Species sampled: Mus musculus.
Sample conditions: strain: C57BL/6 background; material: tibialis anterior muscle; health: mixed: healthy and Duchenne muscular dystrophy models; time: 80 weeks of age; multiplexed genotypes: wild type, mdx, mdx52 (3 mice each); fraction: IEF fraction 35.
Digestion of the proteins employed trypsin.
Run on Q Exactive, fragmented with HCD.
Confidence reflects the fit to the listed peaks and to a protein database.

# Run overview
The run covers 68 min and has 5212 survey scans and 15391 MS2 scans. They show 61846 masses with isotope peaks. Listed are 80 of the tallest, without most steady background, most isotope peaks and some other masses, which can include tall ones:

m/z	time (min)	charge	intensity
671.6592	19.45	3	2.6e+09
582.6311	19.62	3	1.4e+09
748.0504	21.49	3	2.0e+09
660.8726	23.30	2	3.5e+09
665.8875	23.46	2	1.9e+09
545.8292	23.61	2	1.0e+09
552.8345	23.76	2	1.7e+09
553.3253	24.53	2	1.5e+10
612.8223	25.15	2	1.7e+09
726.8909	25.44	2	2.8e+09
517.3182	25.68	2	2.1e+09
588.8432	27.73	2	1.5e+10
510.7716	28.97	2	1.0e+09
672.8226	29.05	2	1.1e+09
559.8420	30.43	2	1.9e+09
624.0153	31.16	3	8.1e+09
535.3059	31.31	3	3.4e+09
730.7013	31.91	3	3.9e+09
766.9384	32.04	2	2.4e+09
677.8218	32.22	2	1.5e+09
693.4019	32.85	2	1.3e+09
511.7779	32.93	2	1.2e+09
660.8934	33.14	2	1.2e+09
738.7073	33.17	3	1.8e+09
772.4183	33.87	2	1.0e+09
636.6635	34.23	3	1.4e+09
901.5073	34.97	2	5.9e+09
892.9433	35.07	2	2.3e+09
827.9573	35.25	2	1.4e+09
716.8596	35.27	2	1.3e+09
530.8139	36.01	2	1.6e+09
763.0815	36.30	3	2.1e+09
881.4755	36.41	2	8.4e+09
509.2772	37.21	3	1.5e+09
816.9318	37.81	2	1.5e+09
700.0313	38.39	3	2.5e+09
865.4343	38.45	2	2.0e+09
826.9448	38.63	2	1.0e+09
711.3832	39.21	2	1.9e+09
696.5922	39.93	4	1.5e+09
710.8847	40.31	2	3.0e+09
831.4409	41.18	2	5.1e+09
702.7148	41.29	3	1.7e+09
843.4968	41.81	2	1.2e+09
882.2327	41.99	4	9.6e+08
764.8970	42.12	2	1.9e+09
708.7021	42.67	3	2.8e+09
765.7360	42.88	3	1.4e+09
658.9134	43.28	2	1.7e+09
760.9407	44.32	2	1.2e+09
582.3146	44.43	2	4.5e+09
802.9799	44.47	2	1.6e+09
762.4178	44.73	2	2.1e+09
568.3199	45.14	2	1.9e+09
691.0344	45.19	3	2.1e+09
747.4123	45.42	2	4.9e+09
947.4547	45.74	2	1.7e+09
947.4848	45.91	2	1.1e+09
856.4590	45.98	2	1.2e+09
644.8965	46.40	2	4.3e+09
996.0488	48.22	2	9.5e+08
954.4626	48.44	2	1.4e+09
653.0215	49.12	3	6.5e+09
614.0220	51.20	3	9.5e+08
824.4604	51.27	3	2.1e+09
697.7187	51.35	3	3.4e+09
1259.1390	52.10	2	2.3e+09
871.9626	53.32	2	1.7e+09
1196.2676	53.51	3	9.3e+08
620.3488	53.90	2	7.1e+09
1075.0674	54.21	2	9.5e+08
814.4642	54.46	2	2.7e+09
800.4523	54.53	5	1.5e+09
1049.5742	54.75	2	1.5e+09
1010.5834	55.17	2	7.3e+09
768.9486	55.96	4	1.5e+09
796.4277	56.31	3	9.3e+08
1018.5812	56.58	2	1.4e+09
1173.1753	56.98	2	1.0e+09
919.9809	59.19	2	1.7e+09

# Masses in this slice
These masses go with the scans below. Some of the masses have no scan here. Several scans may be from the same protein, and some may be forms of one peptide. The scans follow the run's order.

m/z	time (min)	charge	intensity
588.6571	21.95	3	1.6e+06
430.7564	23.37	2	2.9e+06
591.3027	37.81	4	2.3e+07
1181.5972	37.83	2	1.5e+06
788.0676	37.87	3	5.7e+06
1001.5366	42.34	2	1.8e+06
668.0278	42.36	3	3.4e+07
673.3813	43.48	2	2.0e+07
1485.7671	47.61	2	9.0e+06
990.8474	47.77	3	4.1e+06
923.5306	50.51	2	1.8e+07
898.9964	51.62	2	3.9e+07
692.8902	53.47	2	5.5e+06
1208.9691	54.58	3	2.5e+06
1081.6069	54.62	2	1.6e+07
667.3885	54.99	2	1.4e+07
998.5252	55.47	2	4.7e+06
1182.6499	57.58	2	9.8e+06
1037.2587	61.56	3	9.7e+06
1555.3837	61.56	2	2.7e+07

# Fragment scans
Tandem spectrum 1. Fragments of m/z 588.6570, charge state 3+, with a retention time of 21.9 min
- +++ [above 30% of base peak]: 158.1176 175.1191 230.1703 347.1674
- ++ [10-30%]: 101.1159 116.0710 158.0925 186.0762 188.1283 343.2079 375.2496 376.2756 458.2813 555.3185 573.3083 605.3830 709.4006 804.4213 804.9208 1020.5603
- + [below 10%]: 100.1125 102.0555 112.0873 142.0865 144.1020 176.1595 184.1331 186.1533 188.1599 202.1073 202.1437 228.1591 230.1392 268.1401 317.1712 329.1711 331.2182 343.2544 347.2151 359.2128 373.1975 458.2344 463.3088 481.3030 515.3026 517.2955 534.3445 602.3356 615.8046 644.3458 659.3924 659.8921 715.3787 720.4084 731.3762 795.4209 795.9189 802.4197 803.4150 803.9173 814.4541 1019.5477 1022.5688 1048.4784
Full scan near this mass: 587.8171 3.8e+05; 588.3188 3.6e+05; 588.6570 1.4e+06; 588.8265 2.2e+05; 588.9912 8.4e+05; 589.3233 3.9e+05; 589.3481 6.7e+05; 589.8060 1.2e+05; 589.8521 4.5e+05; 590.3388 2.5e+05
Ions assigned: 175.1191 y1 +R, 347.1674 y3 +GD, 517.2955 y7^2+, 458.2813 b1 +[+229.1629]-K[+100.0160], 515.3026 b2 +G, 602.3356 b3 +S, 731.3762 b4 +E, 709.4006 b8^2+, 795.4209 b10^2+ +GD, 158.0925 y1-NH3, 802.4197 y5-NH3, 573.3083 y8-NH3^2+, 102.0555 immonium E, 112.0873 immonium R-NH3, 230.1703 whole tag, 795.9189 b10^2+ isotope
Best match: [+229.1629]-K[+100.0160]GSETLK[+229.1629]DGDR
Est. probability: 0.90
Source protein: Obscurin (Obscn, A2AAJ9)

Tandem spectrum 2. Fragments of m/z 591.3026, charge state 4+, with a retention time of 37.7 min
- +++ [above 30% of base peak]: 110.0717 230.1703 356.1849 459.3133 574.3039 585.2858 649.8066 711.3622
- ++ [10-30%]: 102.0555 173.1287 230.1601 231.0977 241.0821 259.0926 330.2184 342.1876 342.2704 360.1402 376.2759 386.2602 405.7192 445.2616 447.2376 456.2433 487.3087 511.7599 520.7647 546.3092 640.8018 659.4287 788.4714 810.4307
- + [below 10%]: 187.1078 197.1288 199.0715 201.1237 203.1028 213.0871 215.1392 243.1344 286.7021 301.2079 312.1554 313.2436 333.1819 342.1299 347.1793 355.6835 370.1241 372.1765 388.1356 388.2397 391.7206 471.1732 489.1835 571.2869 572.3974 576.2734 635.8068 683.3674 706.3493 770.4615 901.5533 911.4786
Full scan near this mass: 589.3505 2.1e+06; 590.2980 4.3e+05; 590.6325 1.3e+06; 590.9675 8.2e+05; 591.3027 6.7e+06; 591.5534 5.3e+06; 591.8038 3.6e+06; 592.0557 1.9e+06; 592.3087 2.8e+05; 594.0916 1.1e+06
Ions assigned: 301.2079 b1 +[+229.1629]-A, 388.2397 b2 +S, 445.2616 b3 +G, 574.3039 b4 +E, 711.3622 b5 +H, 356.1849 b5^2+, 810.4307 b6 +V, 405.7192 b6^2+, 911.4786 b7 +T, 456.2433 b7^2+, 520.7647 b8^2+ +E, 585.2858 b9^2+ +E, 649.8066 b10^2+ +E, 706.3493 b11^2+ +I, 347.1793 b5-H2O^2+, 447.2376 b7-H2O^2+, 511.7599 b8-H2O^2+, 640.8018 b10-H2O^2+, 546.3092 a4, 683.3674 a5, 173.1287 internal-VT-CO, 201.1237 internal-VT, 203.1028 internal-TE-CO, 213.0871 internal-TE-H2O, 215.1392 internal-EI-CO, 231.0977 internal-TE, 241.0821 internal-EE-H2O, 243.1344 internal-EI, 259.0926 internal-EE, 342.1299 internal-TEE-H2O, 360.1402 internal-TEE, 370.1241 internal-EEE-H2O, 372.1765 internal-EEI, 388.1356 internal-EEE, 489.1835 internal-TEEE, 102.0555 immonium E, 110.0717 immonium H, 230.1703 whole tag
Best match: [+229.1629]-ASGEHVTEEEIESLMK[+229.1629]D
Est. probability: 0.99
Source protein: Troponin C, skeletal muscle (Tnnc2, P20801)

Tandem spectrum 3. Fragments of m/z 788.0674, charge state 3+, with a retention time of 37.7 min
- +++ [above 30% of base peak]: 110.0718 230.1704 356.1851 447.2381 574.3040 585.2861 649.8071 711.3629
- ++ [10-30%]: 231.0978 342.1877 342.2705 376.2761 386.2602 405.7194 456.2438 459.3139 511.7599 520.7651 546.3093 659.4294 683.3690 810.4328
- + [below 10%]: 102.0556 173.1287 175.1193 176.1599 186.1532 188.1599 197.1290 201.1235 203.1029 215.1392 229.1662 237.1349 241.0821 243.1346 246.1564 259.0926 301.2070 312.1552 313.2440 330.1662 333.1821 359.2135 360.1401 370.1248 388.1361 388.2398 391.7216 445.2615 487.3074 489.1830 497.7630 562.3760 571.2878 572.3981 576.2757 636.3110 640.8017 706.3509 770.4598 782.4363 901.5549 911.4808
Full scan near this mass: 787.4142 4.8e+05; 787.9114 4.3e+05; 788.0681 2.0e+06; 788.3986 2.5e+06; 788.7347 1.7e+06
Same neutral mass as scan 2, at another charge and at about the same time. Shared peaks include scan 2's b6, b6^2+, b7, b7^2+, b8^2+, b9^2+, b10^2+ and b11^2+.
Ions assigned: 246.1564 y2^2+ +K[+229.1629]D, 301.2070 b1 +[+229.1629]-A, 388.2398 b2 +S, 445.2615 b3 +G, 574.3040 b4 +E, 711.3629 b5 +H, 356.1851 b5^2+, 810.4328 b6 +V, 405.7194 b6^2+, 911.4808 b7 +T, 456.2438 b7^2+, 520.7651 b8^2+ +E, 585.2861 b9^2+ +E, 649.8071 b10^2+ +E, 706.3509 b11^2+ +I, 359.2135 y4-H2O^2+, 447.2381 b7-H2O^2+, 511.7599 b8-H2O^2+, 576.2757 b9-H2O^2+, 640.8017 b10-H2O^2+, 546.3093 a4, 683.3690 a5, 782.4363 a6, 173.1287 internal-VT-CO, 201.1235 internal-VT, 203.1029 internal-TE-CO, 215.1392 internal-EI-CO, 231.0978 internal-TE, 237.1349 internal-HV, 241.0821 internal-EE-H2O, 243.1346 internal-EI, 259.0926 internal-EE, 312.1552 internal-VTE-H2O, 330.1662 internal-VTE, 360.1401 internal-TEE, 370.1248 internal-EEE-H2O, 388.1361 internal-EEE, 489.1830 internal-TEEE, 102.0556 immonium E, 110.0718 immonium H, 230.1704 whole tag
Best match: [+229.1629]-ASGEHVTEEEIESLMK[+229.1629]D
Est. probability: 0.99
Source protein: Troponin C, skeletal muscle (Tnnc2, P20801)

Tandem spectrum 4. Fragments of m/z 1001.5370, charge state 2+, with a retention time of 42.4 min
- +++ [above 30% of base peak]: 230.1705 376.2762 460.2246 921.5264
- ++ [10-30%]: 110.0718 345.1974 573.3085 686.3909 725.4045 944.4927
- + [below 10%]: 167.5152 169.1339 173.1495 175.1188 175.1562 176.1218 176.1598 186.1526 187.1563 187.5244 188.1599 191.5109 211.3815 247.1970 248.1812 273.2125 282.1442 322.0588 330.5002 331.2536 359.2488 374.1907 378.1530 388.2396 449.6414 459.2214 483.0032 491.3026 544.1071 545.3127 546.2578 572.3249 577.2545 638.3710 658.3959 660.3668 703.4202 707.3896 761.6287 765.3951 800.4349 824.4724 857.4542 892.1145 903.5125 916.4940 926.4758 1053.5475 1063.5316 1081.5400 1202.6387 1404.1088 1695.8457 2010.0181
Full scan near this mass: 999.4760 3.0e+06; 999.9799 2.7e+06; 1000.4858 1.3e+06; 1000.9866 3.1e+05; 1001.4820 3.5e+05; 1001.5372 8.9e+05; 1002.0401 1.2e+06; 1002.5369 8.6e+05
Ions assigned: 376.2762 y1 +K[+229.1629], 491.3026 y2 +D, 638.3710 y3 +F, 725.4045 y4 +S, 824.4724 y5 +V, 921.5264 y6 +P, 1202.6387 y9 +GSH, 345.1974 b1 +[+229.1629]-D, 460.2246 b2 +D, 573.3085 b3 +I, 686.3909 b4 +L, 800.4349 b5 +N, 857.4542 b6 +G, 944.4927 b7 +S, 1081.5400 b8 +H, 359.2488 y1-NH3, 707.3896 y4-H2O, 903.5125 y6-H2O, 926.4758 b7-H2O, 1063.5316 b8-H2O, 545.3127 a3, 658.3959 a4, 916.4940 a7, 1053.5475 a8, 546.2578 internal-PVSFD, 110.0718 immonium H, 230.1705 whole tag
Best match: [+229.1629]-DDILNGSHPVSFDK[+229.1629]
Est. probability: 0.99
Source protein: Talin-1 (Tln1, P26039)

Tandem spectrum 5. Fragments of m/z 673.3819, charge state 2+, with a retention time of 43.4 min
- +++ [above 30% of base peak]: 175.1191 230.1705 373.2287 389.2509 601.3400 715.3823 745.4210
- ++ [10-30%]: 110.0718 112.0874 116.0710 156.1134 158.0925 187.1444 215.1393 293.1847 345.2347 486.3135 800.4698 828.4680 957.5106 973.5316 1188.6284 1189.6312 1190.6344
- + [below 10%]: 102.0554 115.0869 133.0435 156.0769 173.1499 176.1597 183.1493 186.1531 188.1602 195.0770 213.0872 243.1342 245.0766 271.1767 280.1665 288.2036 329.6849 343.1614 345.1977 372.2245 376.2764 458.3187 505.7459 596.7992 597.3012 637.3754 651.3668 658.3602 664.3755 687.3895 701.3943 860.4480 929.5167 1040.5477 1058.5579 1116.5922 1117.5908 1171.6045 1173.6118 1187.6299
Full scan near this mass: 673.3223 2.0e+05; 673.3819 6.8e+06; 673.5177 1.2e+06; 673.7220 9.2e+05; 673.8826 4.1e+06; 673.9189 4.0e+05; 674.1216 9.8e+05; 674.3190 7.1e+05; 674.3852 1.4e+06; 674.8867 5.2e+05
Ions assigned: 175.1191 y1 +R, 288.2036 y2 +L, 389.2509 y3 +T, 745.4210 y7, 860.4480 y8 +D, 973.5316 y9 +I, 373.2287 b1 +[+229.1629]-E[+14.0157], 486.3135 b2 +I, 601.3400 b3 +D, 658.3602 b4 +G, 715.3823 b5 +G, 828.4680 b6 +L, 957.5106 b7 +E, 1058.5579 b8 +T, 158.0925 y1-NH3, 271.1767 y2-NH3, 372.2245 y3-NH3, 1040.5477 b8-H2O, 345.2347 a1, 458.3187 a2, 687.3895 a5, 800.4698 a6, 929.5167 a7, 664.3755 parent-H2O^2+, 187.1444 internal-TL-CO, 215.1393 internal-TL, 243.1342 internal-LE, 343.1614 internal-IDGG, 102.0554 immonium E, 112.0874 immonium R-NH3, 230.1705 whole tag
Best match: [+229.1629]-E[+14.0157]IDGGLETLR
Est. probability: 0.90
Source protein: Electron transfer flavoprotein subunit beta (Etfb, Q9DCW4)

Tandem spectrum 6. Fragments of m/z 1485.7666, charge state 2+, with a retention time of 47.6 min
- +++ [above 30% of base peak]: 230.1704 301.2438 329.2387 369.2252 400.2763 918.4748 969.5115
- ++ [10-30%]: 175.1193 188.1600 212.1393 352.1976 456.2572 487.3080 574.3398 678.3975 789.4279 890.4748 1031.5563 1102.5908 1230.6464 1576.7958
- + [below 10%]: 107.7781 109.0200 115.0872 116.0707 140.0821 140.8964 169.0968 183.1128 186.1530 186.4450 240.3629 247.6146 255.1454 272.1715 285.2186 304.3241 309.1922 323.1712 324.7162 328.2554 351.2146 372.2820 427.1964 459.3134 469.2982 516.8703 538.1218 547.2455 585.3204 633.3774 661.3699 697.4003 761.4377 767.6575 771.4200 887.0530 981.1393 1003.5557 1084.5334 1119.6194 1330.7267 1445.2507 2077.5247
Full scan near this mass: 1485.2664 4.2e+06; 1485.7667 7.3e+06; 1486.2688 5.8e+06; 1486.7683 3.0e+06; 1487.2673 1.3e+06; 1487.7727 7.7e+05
Ions assigned: 175.1193 y1 +R, 272.1715 y2 +P, 369.2252 y3 +P, 456.2572 y4 +S, 697.4003 y6 +LQ, 969.5115 y9 +GQS, 1084.5334 y10 +N[+0.9840], 329.2387 b1 +[+229.1629]-V, 400.2763 b2 +A, 487.3080 b3 +S, 574.3398 b4 +S, 661.3699 b5 +S, 789.4279 b6 +Q, 918.4748 b7 +E, 1031.5563 b8 +L, 1102.5908 b9 +A, 1230.6464 b10 +Q, 255.1454 y2-NH3, 351.2146 y3-H2O, 352.1976 y3-NH3, 469.2982 b3-H2O, 771.4200 b6-H2O, 301.2438 a1, 372.2820 a2, 459.3134 a3, 633.3774 a5, 761.4377 a6, 890.4748 a7, 1003.5557 a8, 169.0968 internal-PA, 230.1704 whole tag
Best match: [+229.1629]-VASSSQELAQVGPAAM[+15.9949]LN[+0.9840]GQSLQSPPR at M+1
Est. probability: 0.90
Source protein: Synaptopodin 2-like protein (Synpo2l, Q8BWB1)

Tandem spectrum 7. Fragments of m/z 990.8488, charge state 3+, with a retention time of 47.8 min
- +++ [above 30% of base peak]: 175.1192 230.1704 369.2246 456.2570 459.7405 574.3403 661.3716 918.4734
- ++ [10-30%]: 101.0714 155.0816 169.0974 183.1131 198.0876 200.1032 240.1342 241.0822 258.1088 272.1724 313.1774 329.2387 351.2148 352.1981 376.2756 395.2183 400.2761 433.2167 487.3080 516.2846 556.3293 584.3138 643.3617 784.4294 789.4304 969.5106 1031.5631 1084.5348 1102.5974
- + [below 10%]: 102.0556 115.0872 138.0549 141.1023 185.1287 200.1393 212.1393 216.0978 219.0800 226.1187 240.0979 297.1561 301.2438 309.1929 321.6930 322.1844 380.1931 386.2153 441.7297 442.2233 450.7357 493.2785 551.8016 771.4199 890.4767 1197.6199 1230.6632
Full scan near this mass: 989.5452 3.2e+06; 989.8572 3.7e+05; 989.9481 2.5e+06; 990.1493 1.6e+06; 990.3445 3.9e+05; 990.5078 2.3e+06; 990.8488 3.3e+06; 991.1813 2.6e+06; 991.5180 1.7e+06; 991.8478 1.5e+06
Ions assigned: 175.1192 y1 +R, 272.1724 y2 +P, 369.2246 y3 +P, 456.2570 y4 +S, 584.3138 y5 +Q, 784.4294 y7 +SL, 969.5106 y9 +GQ, 1084.5348 y10 +N[+0.9840], 1197.6199 y11 +L, 329.2387 b1 +[+229.1629]-V, 400.2761 b2 +A, 487.3080 b3 +S, 574.3403 b4 +S, 661.3716 b5 +S, 789.4304 b6 +Q, 918.4734 b7 +E, 1031.5631 b8 +L, 1102.5974 b9 +A, 1230.6632 b10 +Q, 351.2148 y3-H2O, 352.1981 y3-NH3, 556.3293 b4-H2O, 643.3617 b5-H2O, 771.4199 b6-H2O, 301.2438 a1, 890.4767 a7, 141.1023 internal-PA-CO, 155.0816 internal-GP, 169.0974 internal-PA, 185.1287 internal-LA, 198.0876 internal-SQ-H2O, 200.1032 internal-AQ, 216.0978 internal-SQ, 219.0800 internal-AM[+15.9949], 226.1187 internal-GPA, 240.0979 internal-QE-H2O, 240.1342 internal-PAA, 258.1088 internal-QE, 297.1561 internal-GPAA, 101.0714 immonium Q, 102.0556 immonium E, 230.1704 whole tag
Best match: [+229.1629]-VASSSQELAQVGPAAM[+15.9949]LN[+0.9840]GQSLQSPPR at M+1
Est. probability: 0.90
Source protein: Synaptopodin 2-like protein (Synpo2l, Q8BWB1)

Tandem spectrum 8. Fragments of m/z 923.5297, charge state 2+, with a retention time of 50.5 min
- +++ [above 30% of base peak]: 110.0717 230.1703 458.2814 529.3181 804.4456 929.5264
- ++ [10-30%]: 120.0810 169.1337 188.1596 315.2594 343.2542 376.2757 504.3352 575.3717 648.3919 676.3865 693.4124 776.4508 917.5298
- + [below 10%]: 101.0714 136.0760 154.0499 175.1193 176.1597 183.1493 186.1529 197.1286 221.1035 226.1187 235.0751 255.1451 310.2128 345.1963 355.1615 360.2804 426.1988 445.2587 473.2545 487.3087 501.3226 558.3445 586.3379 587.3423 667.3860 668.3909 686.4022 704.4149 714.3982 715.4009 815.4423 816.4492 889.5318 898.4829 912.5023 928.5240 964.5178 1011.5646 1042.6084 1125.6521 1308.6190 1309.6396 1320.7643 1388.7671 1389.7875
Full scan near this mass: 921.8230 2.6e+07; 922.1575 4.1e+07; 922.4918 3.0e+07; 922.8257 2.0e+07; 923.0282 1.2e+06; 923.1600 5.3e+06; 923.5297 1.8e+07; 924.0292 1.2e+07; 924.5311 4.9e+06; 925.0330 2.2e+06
Ions assigned: 376.2757 y1 +K[+229.1629], 504.3352 y2 +Q, 575.3717 y3 +A, 704.4149 y4 +E, 929.5264 y6 +PQ, 1042.6084 y7 +L, 1388.7671 y10 +AFQ, 343.2542 b1 +[+229.1629]-I, 458.2814 b2 +D, 529.3181 b3 +A, 676.3865 b4 +F, 804.4456 b5 +Q, 917.5298 b6 +L, 487.3087 y2-NH3, 558.3445 y3-NH3, 686.4022 y4-H2O, 815.4423 y5-NH3, 912.5023 y6-NH3, 315.2594 a1, 501.3226 a3, 648.3919 a4, 776.4508 a5, 889.5318 a6, 226.1187 internal-PQ, 355.1615 internal-PQE, 426.1988 internal-PQEA, 101.0714 immonium Q, 120.0810 immonium F, 230.1703 whole tag
Best match: [+229.1629]-IDAFQLPQEAQK[+229.1629]
Est. probability: 0.99
Source protein: Utrophin (Utrn, E9Q6R7)

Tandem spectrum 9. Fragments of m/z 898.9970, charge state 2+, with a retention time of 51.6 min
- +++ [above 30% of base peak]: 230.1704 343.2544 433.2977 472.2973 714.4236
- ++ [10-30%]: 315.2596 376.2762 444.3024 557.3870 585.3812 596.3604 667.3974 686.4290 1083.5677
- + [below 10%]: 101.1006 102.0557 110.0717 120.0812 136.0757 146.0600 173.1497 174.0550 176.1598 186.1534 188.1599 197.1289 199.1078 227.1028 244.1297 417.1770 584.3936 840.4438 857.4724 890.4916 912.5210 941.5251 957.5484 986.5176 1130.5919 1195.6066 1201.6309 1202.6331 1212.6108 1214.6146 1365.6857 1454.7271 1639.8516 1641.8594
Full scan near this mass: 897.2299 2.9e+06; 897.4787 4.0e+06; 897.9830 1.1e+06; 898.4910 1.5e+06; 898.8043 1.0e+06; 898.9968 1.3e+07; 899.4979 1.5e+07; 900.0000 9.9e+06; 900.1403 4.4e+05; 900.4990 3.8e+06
Ions assigned: 376.2762 y1 +K[+229.1629], 433.2977 y2 +G, 596.3604 y3 +Y, 667.3974 y4 +A, 857.4724 y5 +W[+3.9949], 986.5176 y6 +E, 1083.5677 y7 +P, 1212.6108 y8 +E, 1454.7271 y10 +EI, 343.2544 b1 +[+229.1629]-L, 472.2973 b2 +E, 585.3812 b3 +I, 714.4236 b4 +E, 1130.5919 b7 +PEW[+3.9949], 1201.6309 b8 +A, 840.4438 y5-NH3, 315.2596 a1, 444.3024 a2, 557.3870 a3, 686.4290 a4, 199.1078 internal-EP-CO, 227.1028 internal-EP, 417.1770 internal-PEW[+3.9949], 102.0557 immonium E, 136.0757 immonium Y, 230.1704 whole tag, 1202.6331 b8 isotope
Best match: [+229.1629]-LEIEPEW[+3.9949]AYGK[+229.1629]
Est. probability: 0.90
Source protein: Peptidyl-prolyl cis-trans isomerase FKBP3 (Fkbp3, Q62446)

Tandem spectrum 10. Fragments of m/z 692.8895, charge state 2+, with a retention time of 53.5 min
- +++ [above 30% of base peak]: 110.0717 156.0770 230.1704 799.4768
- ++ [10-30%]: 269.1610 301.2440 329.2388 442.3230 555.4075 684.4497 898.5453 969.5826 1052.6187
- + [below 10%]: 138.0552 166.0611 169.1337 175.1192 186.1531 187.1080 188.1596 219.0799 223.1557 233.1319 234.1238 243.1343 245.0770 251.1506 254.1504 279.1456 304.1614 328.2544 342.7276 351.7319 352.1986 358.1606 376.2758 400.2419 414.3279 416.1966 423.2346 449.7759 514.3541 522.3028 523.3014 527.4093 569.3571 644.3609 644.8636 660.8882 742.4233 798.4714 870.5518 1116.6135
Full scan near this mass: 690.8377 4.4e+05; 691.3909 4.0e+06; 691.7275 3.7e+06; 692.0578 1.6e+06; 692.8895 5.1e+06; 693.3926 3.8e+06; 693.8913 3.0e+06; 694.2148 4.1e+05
Ions assigned: 156.0770 y1 +H, 269.1610 y2 +L, 416.1966 y3 +M[+15.9949], 329.2388 b1 +[+229.1629]-V, 442.3230 b2 +I, 555.4075 b3 +L, 684.4497 b4 +E, 799.4768 b5 +D, 898.5453 b6 +V, 969.5826 b7 +A, 1116.6135 b8 +M[+15.9949], 251.1506 y2-H2O, 352.1986 y3-CH4SO, 423.2346 y4-CH4SO, 522.3028 y5-CH4SO, 1052.6187 b8-CH4SO, 301.2440 a1, 414.3279 a2, 527.4093 a3, 870.5518 a6, 660.8882 parent-CH4SO^2+, 219.0799 internal-AM[+15.9949], 243.1343 internal-LE, 245.0770 internal-ED, 358.1606 internal-LED, 110.0717 immonium H, 230.1704 whole tag
Best match: [+229.1629]-VILEDVAM[+15.9949]LH
Est. probability: 0.99
Source protein: Bifunctional glutamate/proline--tRNA ligase (Eprs1, Q8CGC7)

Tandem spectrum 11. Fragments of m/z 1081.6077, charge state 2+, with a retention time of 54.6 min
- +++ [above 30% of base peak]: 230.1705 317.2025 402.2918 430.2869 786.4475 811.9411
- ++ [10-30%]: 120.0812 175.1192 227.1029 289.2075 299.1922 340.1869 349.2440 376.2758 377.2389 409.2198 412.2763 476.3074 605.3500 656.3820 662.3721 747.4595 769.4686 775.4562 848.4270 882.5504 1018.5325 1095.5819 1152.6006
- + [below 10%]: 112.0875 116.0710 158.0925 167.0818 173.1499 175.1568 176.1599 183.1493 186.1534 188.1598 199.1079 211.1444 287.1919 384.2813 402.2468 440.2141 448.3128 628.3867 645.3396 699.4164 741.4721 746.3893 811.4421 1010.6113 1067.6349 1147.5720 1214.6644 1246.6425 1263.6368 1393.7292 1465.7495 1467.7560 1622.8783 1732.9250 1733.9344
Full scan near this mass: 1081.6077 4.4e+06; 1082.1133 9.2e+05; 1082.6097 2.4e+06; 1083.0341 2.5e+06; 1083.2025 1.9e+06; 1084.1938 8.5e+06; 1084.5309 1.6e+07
Ions assigned: 175.1192 y1 +R, 402.2468 y4 +GVA, 699.4164 y7 +PSL, 786.4475 y8 +S, 1095.5819 y11 +PPD, 1152.6006 y12 +G, 1732.9250 y17, 317.2025 b1 +[+229.1629]-S, 430.2869 b2 +I, 656.3820 b4 +PE, 769.4686 b5 +L, 882.5504 b6 +L, 1010.6113 b7 +Q, 1067.6349 b8 +G, 158.0925 y1-NH3, 1263.6368 y13-NH3, 412.2763 b2-H2O, 289.2075 a1, 402.2918 a2, 628.3867 a4, 741.4721 a5, 183.1493 internal-IP-CO, 199.1079 internal-PE-CO, 211.1444 internal-IP, 227.1029 internal-PE, 340.1869 internal-IPE, 112.0875 immonium R-NH3, 230.1705 whole tag, 1733.9344 y17 isotope
Best match: [+229.1629]-SIPELLQGPPDSPSLGVAR
Est. probability: 0.99
Source protein: Obscurin (Obscn, A2AAJ9)

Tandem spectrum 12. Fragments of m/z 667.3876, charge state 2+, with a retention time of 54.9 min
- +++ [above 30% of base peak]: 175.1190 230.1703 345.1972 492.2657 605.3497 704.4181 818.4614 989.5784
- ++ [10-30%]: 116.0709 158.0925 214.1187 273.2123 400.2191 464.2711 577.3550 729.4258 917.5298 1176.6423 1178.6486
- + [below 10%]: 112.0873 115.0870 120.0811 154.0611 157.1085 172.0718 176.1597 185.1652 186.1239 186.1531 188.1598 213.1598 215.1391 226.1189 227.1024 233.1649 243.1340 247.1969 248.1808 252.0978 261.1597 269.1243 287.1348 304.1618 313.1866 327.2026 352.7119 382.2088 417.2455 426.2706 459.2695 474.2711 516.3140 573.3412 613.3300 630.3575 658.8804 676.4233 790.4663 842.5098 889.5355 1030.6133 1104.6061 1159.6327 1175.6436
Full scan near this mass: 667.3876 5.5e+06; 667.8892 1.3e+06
Ions assigned: 175.1190 y1 +R, 304.1618 y2 +E, 417.2455 y3 +L, 516.3140 y4 +V, 630.3575 y5 +N, 729.4258 y6 +V, 842.5098 y7 +L, 989.5784 y8 +F, 345.1972 b1 +[+229.1629]-D, 492.2657 b2 +F, 605.3497 b3 +L, 704.4181 b4 +V, 818.4614 b5 +N, 917.5298 b6 +V, 1030.6133 b7 +L, 157.1085 y1-H2O, 158.0925 y1-NH3, 287.1348 y2-NH3, 400.2191 y3-NH3, 613.3300 y5-NH3, 464.2711 a2, 577.3550 a3, 676.4233 a4, 790.4663 a5, 889.5355 a6, 658.8804 parent-NH3^2+, 185.1652 internal-LV-CO, 186.1239 internal-VN-CO, 213.1598 internal-LV, 214.1187 internal-VN, 215.1391 internal-LE-CO, 233.1649 internal-FL-CO, 243.1340 internal-LE, 261.1597 internal-FL, 313.1866 internal-VNV, 327.2026 internal-LVN, 426.2706 internal-LVNV, 474.2711 internal-FLVN, 112.0873 immonium R-NH3, 120.0811 immonium F, 230.1703 whole tag
Best match: [+229.1629]-DFLVNVLER
Est. probability: 0.99
Source protein: Collagen alpha-3(VI) chain (Col6a3, E9PWQ3)

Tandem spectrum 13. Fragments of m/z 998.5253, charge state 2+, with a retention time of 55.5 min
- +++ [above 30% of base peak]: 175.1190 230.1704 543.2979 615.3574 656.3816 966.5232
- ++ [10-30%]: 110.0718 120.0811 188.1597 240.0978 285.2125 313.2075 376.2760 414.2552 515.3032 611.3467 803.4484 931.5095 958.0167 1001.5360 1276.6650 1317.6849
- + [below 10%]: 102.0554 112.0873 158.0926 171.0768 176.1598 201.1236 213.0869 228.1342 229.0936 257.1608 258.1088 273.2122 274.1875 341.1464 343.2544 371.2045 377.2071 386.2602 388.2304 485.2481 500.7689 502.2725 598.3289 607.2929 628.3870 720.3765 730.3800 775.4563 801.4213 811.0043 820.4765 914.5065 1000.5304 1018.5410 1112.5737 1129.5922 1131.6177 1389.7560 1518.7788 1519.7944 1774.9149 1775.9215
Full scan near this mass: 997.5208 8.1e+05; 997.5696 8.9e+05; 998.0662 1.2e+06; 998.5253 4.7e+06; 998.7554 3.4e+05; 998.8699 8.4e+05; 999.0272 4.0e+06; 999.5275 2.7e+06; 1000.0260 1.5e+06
Ions assigned: 175.1190 y1 +R, 274.1875 y2 +V, 388.2304 y3 +N, 502.2725 y4 +N, 615.3574 y5 +L, 730.3800 y6 +D, 801.4213 y7 +A, 914.5065 y8 +L, 1001.5360 y9 +S, 1129.5922 y10 +Q, 1276.6650 y11 +F, 1389.7560 y12 +L, 1518.7788 y13 +E, 377.2071 b1 +[+229.1629]-M[+15.9949], 607.2929 b3 +TE, 720.3765 b4 +L, 158.0926 y1-NH3, 257.1608 y2-NH3, 371.2045 y3-NH3, 485.2481 y4-NH3, 598.3289 y5-NH3, 1112.5737 y10-NH3, 414.2552 b2-CH4SO, 543.2979 b3-CH4SO, 656.3816 b4-CH4SO, 803.4484 b5-CH4SO, 931.5095 b6-CH4SO, 1018.5410 b7-CH4SO, 1131.6177 b8-CH4SO, 1317.6849 b10-CH4SO, 966.5232 parent-CH4SO^2+, 102.0554 immonium E, 112.0873 immonium R-NH3, 120.0811 immonium F, 230.1704 whole tag, 1519.7944 y13 isotope
Best match: [+229.1629]-M[+15.9949]TELFQSLADLNNVR
Est. probability: 0.99
Source protein: Utrophin (Utrn, E9Q6R7)

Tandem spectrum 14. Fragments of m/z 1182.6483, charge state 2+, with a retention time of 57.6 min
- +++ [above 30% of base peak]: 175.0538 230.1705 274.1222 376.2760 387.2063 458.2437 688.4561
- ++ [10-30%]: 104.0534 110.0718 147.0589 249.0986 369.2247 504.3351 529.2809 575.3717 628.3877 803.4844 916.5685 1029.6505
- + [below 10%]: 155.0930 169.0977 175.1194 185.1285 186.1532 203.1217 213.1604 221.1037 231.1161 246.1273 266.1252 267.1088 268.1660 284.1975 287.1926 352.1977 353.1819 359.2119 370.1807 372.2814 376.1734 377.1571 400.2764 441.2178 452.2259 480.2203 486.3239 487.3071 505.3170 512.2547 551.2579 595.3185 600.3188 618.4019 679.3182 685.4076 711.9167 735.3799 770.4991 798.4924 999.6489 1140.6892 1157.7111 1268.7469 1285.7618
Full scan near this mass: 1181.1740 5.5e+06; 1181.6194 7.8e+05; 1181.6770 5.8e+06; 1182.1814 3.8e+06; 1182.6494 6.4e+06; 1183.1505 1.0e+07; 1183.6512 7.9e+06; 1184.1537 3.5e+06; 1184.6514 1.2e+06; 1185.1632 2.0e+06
Ions assigned: 175.1194 y1 +R, 369.2247 y3 +PP, 595.3185 y5 +PE, 287.1926 b1 +[+229.1629]-G, 400.2764 b2 +L, 628.3877 b4 +LD, 685.4076 b5 +G, 798.4924 b6 +L, 352.1977 y3-NH3, 372.2814 a2, 770.4991 a6, 104.0534 immonium M, 230.1705 whole tag
Best match: [+229.1629]-GLLDGLVNGSTPM[+15.9949]VGIPEPPR
Est. probability: 0.90
Source protein: Synaptopodin 2-like protein (Synpo2l, Q8BWB1)

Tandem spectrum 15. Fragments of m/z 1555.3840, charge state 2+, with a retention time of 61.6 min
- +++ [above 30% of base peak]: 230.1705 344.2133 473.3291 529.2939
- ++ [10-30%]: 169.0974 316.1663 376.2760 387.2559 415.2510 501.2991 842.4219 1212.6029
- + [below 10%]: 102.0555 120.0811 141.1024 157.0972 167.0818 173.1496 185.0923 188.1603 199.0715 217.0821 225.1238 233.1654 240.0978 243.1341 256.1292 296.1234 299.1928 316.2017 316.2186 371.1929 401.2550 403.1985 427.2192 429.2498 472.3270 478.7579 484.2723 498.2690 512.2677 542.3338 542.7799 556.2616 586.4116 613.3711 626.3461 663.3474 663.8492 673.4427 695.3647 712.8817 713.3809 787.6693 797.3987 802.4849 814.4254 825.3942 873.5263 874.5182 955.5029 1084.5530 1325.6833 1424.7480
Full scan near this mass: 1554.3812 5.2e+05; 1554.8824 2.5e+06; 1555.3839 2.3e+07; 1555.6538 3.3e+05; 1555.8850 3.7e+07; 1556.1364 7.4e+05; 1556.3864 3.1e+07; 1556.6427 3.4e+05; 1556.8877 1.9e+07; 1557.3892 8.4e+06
Ions assigned: 376.2760 y1 +K[+229.1629], 473.3291 y2 +P, 586.4116 y3 +L, 673.4427 y4 +S, 802.4849 y5 +E, 873.5263 y6 +A, 344.2133 b1 +[+229.1629]-N, 415.2510 b2 +A, 529.2939 b3 +N, 626.3461 b4 +P, 713.3809 b5 +S, 842.4219 b6 +E, 955.5029 b7 +L, 1084.5530 b8 +E, 1212.6029 b9 +Q, 1325.6833 b10 +I, 1424.7480 b11 +V, 512.2677 b3-NH3, 695.3647 b5-H2O, 825.3942 b6-NH3, 316.2186 a1, 387.2559 a2, 501.2991 a3, 814.4254 a6, 141.1024 internal-PA-CO, 157.0972 internal-PS-CO, 167.0818 internal-PS-H2O, 169.0974 internal-PA, 185.0923 internal-PS, 199.0715 internal-SE-H2O, 217.0821 internal-SE, 225.1238 internal-EL-H2O, 243.1341 internal-EL, 256.1292 internal-SPA, 316.1663 internal-PAF, 371.1929 internal-LEQ, 403.1985 internal-SPAF, 427.2192 internal-PSEL, 429.2498 internal-PAFI, 542.3338 internal-PAFIL, 556.2616 internal-PSELE, 613.3711 internal-PAFILA, 102.0555 immonium E, 120.0811 immonium F, 230.1705 whole tag
Best match: [+229.1629]-NANPSELEQIVLSPAFILAAESLPK[+229.1629]
Est. probability: 0.99
Source protein: Collagen alpha-3(VI) chain (Col6a3, E9PWQ3)

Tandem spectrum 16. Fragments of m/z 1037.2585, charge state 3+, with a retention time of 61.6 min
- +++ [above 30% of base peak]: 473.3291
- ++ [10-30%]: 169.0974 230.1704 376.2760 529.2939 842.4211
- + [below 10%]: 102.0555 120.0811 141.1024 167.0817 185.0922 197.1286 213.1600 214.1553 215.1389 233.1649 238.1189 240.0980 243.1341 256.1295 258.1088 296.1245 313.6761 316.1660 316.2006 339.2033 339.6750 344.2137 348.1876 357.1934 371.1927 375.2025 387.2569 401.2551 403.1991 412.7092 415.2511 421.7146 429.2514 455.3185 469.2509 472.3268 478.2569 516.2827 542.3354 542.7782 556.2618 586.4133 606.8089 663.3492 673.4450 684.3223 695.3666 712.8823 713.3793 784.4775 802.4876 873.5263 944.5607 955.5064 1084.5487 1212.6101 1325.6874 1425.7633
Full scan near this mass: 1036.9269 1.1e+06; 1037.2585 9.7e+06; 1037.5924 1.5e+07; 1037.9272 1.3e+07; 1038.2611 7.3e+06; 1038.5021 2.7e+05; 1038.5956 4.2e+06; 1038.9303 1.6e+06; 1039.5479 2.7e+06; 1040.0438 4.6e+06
The same neutral mass as scan 15, at another charge and at about the same time. The peaks in common include scan 15's b9, b10, y1, y2, y3, y4, y5 and y6.
Ions assigned: 376.2760 y1 +K[+229.1629], 473.3291 y2 +P, 586.4133 y3 +L, 673.4450 y4 +S, 802.4876 y5 +E, 873.5263 y6 +A, 944.5607 y7 +A, 344.2137 b1 +[+229.1629]-N, 415.2511 b2 +A, 529.2939 b3 +N, 713.3793 b5 +PS, 842.4211 b6 +E, 955.5064 b7 +L, 1084.5487 b8 +E, 1212.6101 b9 +Q, 1325.6874 b10 +I, 455.3185 y2-H2O, 784.4775 y5-H2O, 695.3666 b5-H2O, 387.2569 a2, 141.1024 internal-PA-CO, 167.0817 internal-PS-H2O, 169.0974 internal-PA, 185.0922 internal-PS, 213.1600 internal-IV, 215.1389 internal-EL-CO, 238.1189 internal-SPA-H2O, 240.0980 internal-EQ-H2O, 243.1341 internal-EL, 256.1295 internal-SPA, 258.1088 internal-EQ, 316.1660 internal-PAF, 371.1927 internal-LEQ, 403.1991 internal-SPAF, 429.2514 internal-PAFI, 542.3354 internal-PAFIL, 556.2618 internal-PSELE, 684.3223 internal-PSELEQ, 102.0555 immonium E, 120.0811 immonium F, 230.1704 whole tag
Best match: [+229.1629]-NANPSELEQIVLSPAFILAAESLPK[+229.1629]
Est. probability: 0.99
Source protein: Collagen alpha-3(VI) chain (Col6a3, E9PWQ3)

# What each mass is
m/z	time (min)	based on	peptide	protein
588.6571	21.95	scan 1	[+229.1629]-K[+100.0160]GSETLK[+229.1629]DGDR	Obscn
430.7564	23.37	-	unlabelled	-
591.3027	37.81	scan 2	[+229.1629]-ASGEHVTEEEIESLMK[+229.1629]D	Tnnc2
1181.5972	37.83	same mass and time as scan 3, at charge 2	[+229.1629]-ASGEHVTEEEIESLMK[+229.1629]D	Tnnc2
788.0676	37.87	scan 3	[+229.1629]-ASGEHVTEEEIESLMK[+229.1629]D	Tnnc2
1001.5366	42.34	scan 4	[+229.1629]-DDILNGSHPVSFDK[+229.1629]	Tln1
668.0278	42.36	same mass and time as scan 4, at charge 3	[+229.1629]-DDILNGSHPVSFDK[+229.1629]	Tln1
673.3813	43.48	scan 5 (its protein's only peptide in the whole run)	[+229.1629]-E[+14.0157]IDGGLETLR	Etfb (rests on one peptide)
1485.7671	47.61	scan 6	[+229.1629]-VASSSQELAQVGPAAM[+15.9949]LN[+0.9840]GQSLQSPPR at M+1	Synpo2l
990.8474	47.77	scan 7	[+229.1629]-VASSSQELAQVGPAAM[+15.9949]LN[+0.9840]GQSLQSPPR at M+1	Synpo2l
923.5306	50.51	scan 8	[+229.1629]-IDAFQLPQEAQK[+229.1629]	Utrn
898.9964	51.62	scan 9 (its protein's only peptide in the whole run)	[+229.1629]-LEIEPEW[+3.9949]AYGK[+229.1629]	Fkbp3 (rests on one peptide)
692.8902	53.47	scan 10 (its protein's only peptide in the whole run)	[+229.1629]-VILEDVAM[+15.9949]LH	Eprs1 (rests on one peptide)
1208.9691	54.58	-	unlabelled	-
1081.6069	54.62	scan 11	[+229.1629]-SIPELLQGPPDSPSLGVAR	Obscn
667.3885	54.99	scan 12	[+229.1629]-DFLVNVLER	Col6a3
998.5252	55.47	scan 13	[+229.1629]-M[+15.9949]TELFQSLADLNNVR	Utrn
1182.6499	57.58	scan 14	[+229.1629]-GLLDGLVNGSTPM[+15.9949]VGIPEPPR	Synpo2l
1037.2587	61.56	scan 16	[+229.1629]-NANPSELEQIVLSPAFILAAESLPK[+229.1629]	Col6a3
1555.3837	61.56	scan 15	[+229.1629]-NANPSELEQIVLSPAFILAAESLPK[+229.1629]	Col6a3

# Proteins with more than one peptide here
- Scans 1 and 11: 2 peptides of Obscurin (Obscn, A2AAJ9). These scans cover residues 4003-4013 and 7710-7728 of its 8886 residues.
- Scans 6, 7 and 14: 2 peptides of Synaptopodin 2-like protein (Synpo2l, Q8BWB1). These scans cover residues 395-421 and 730-750 of its 975 residues.
- Scans 8 and 13: 2 peptides of Utrophin (Utrn, E9Q6R7). These scans cover residues 1368-1379 and 2843-2857 of its 3430 residues.
- Scans 12, 15 and 16: 2 peptides of Collagen alpha-3(VI) chain (Col6a3, E9PWQ3). These scans cover residues 262-270 and 976-1000 of its 3284 residues.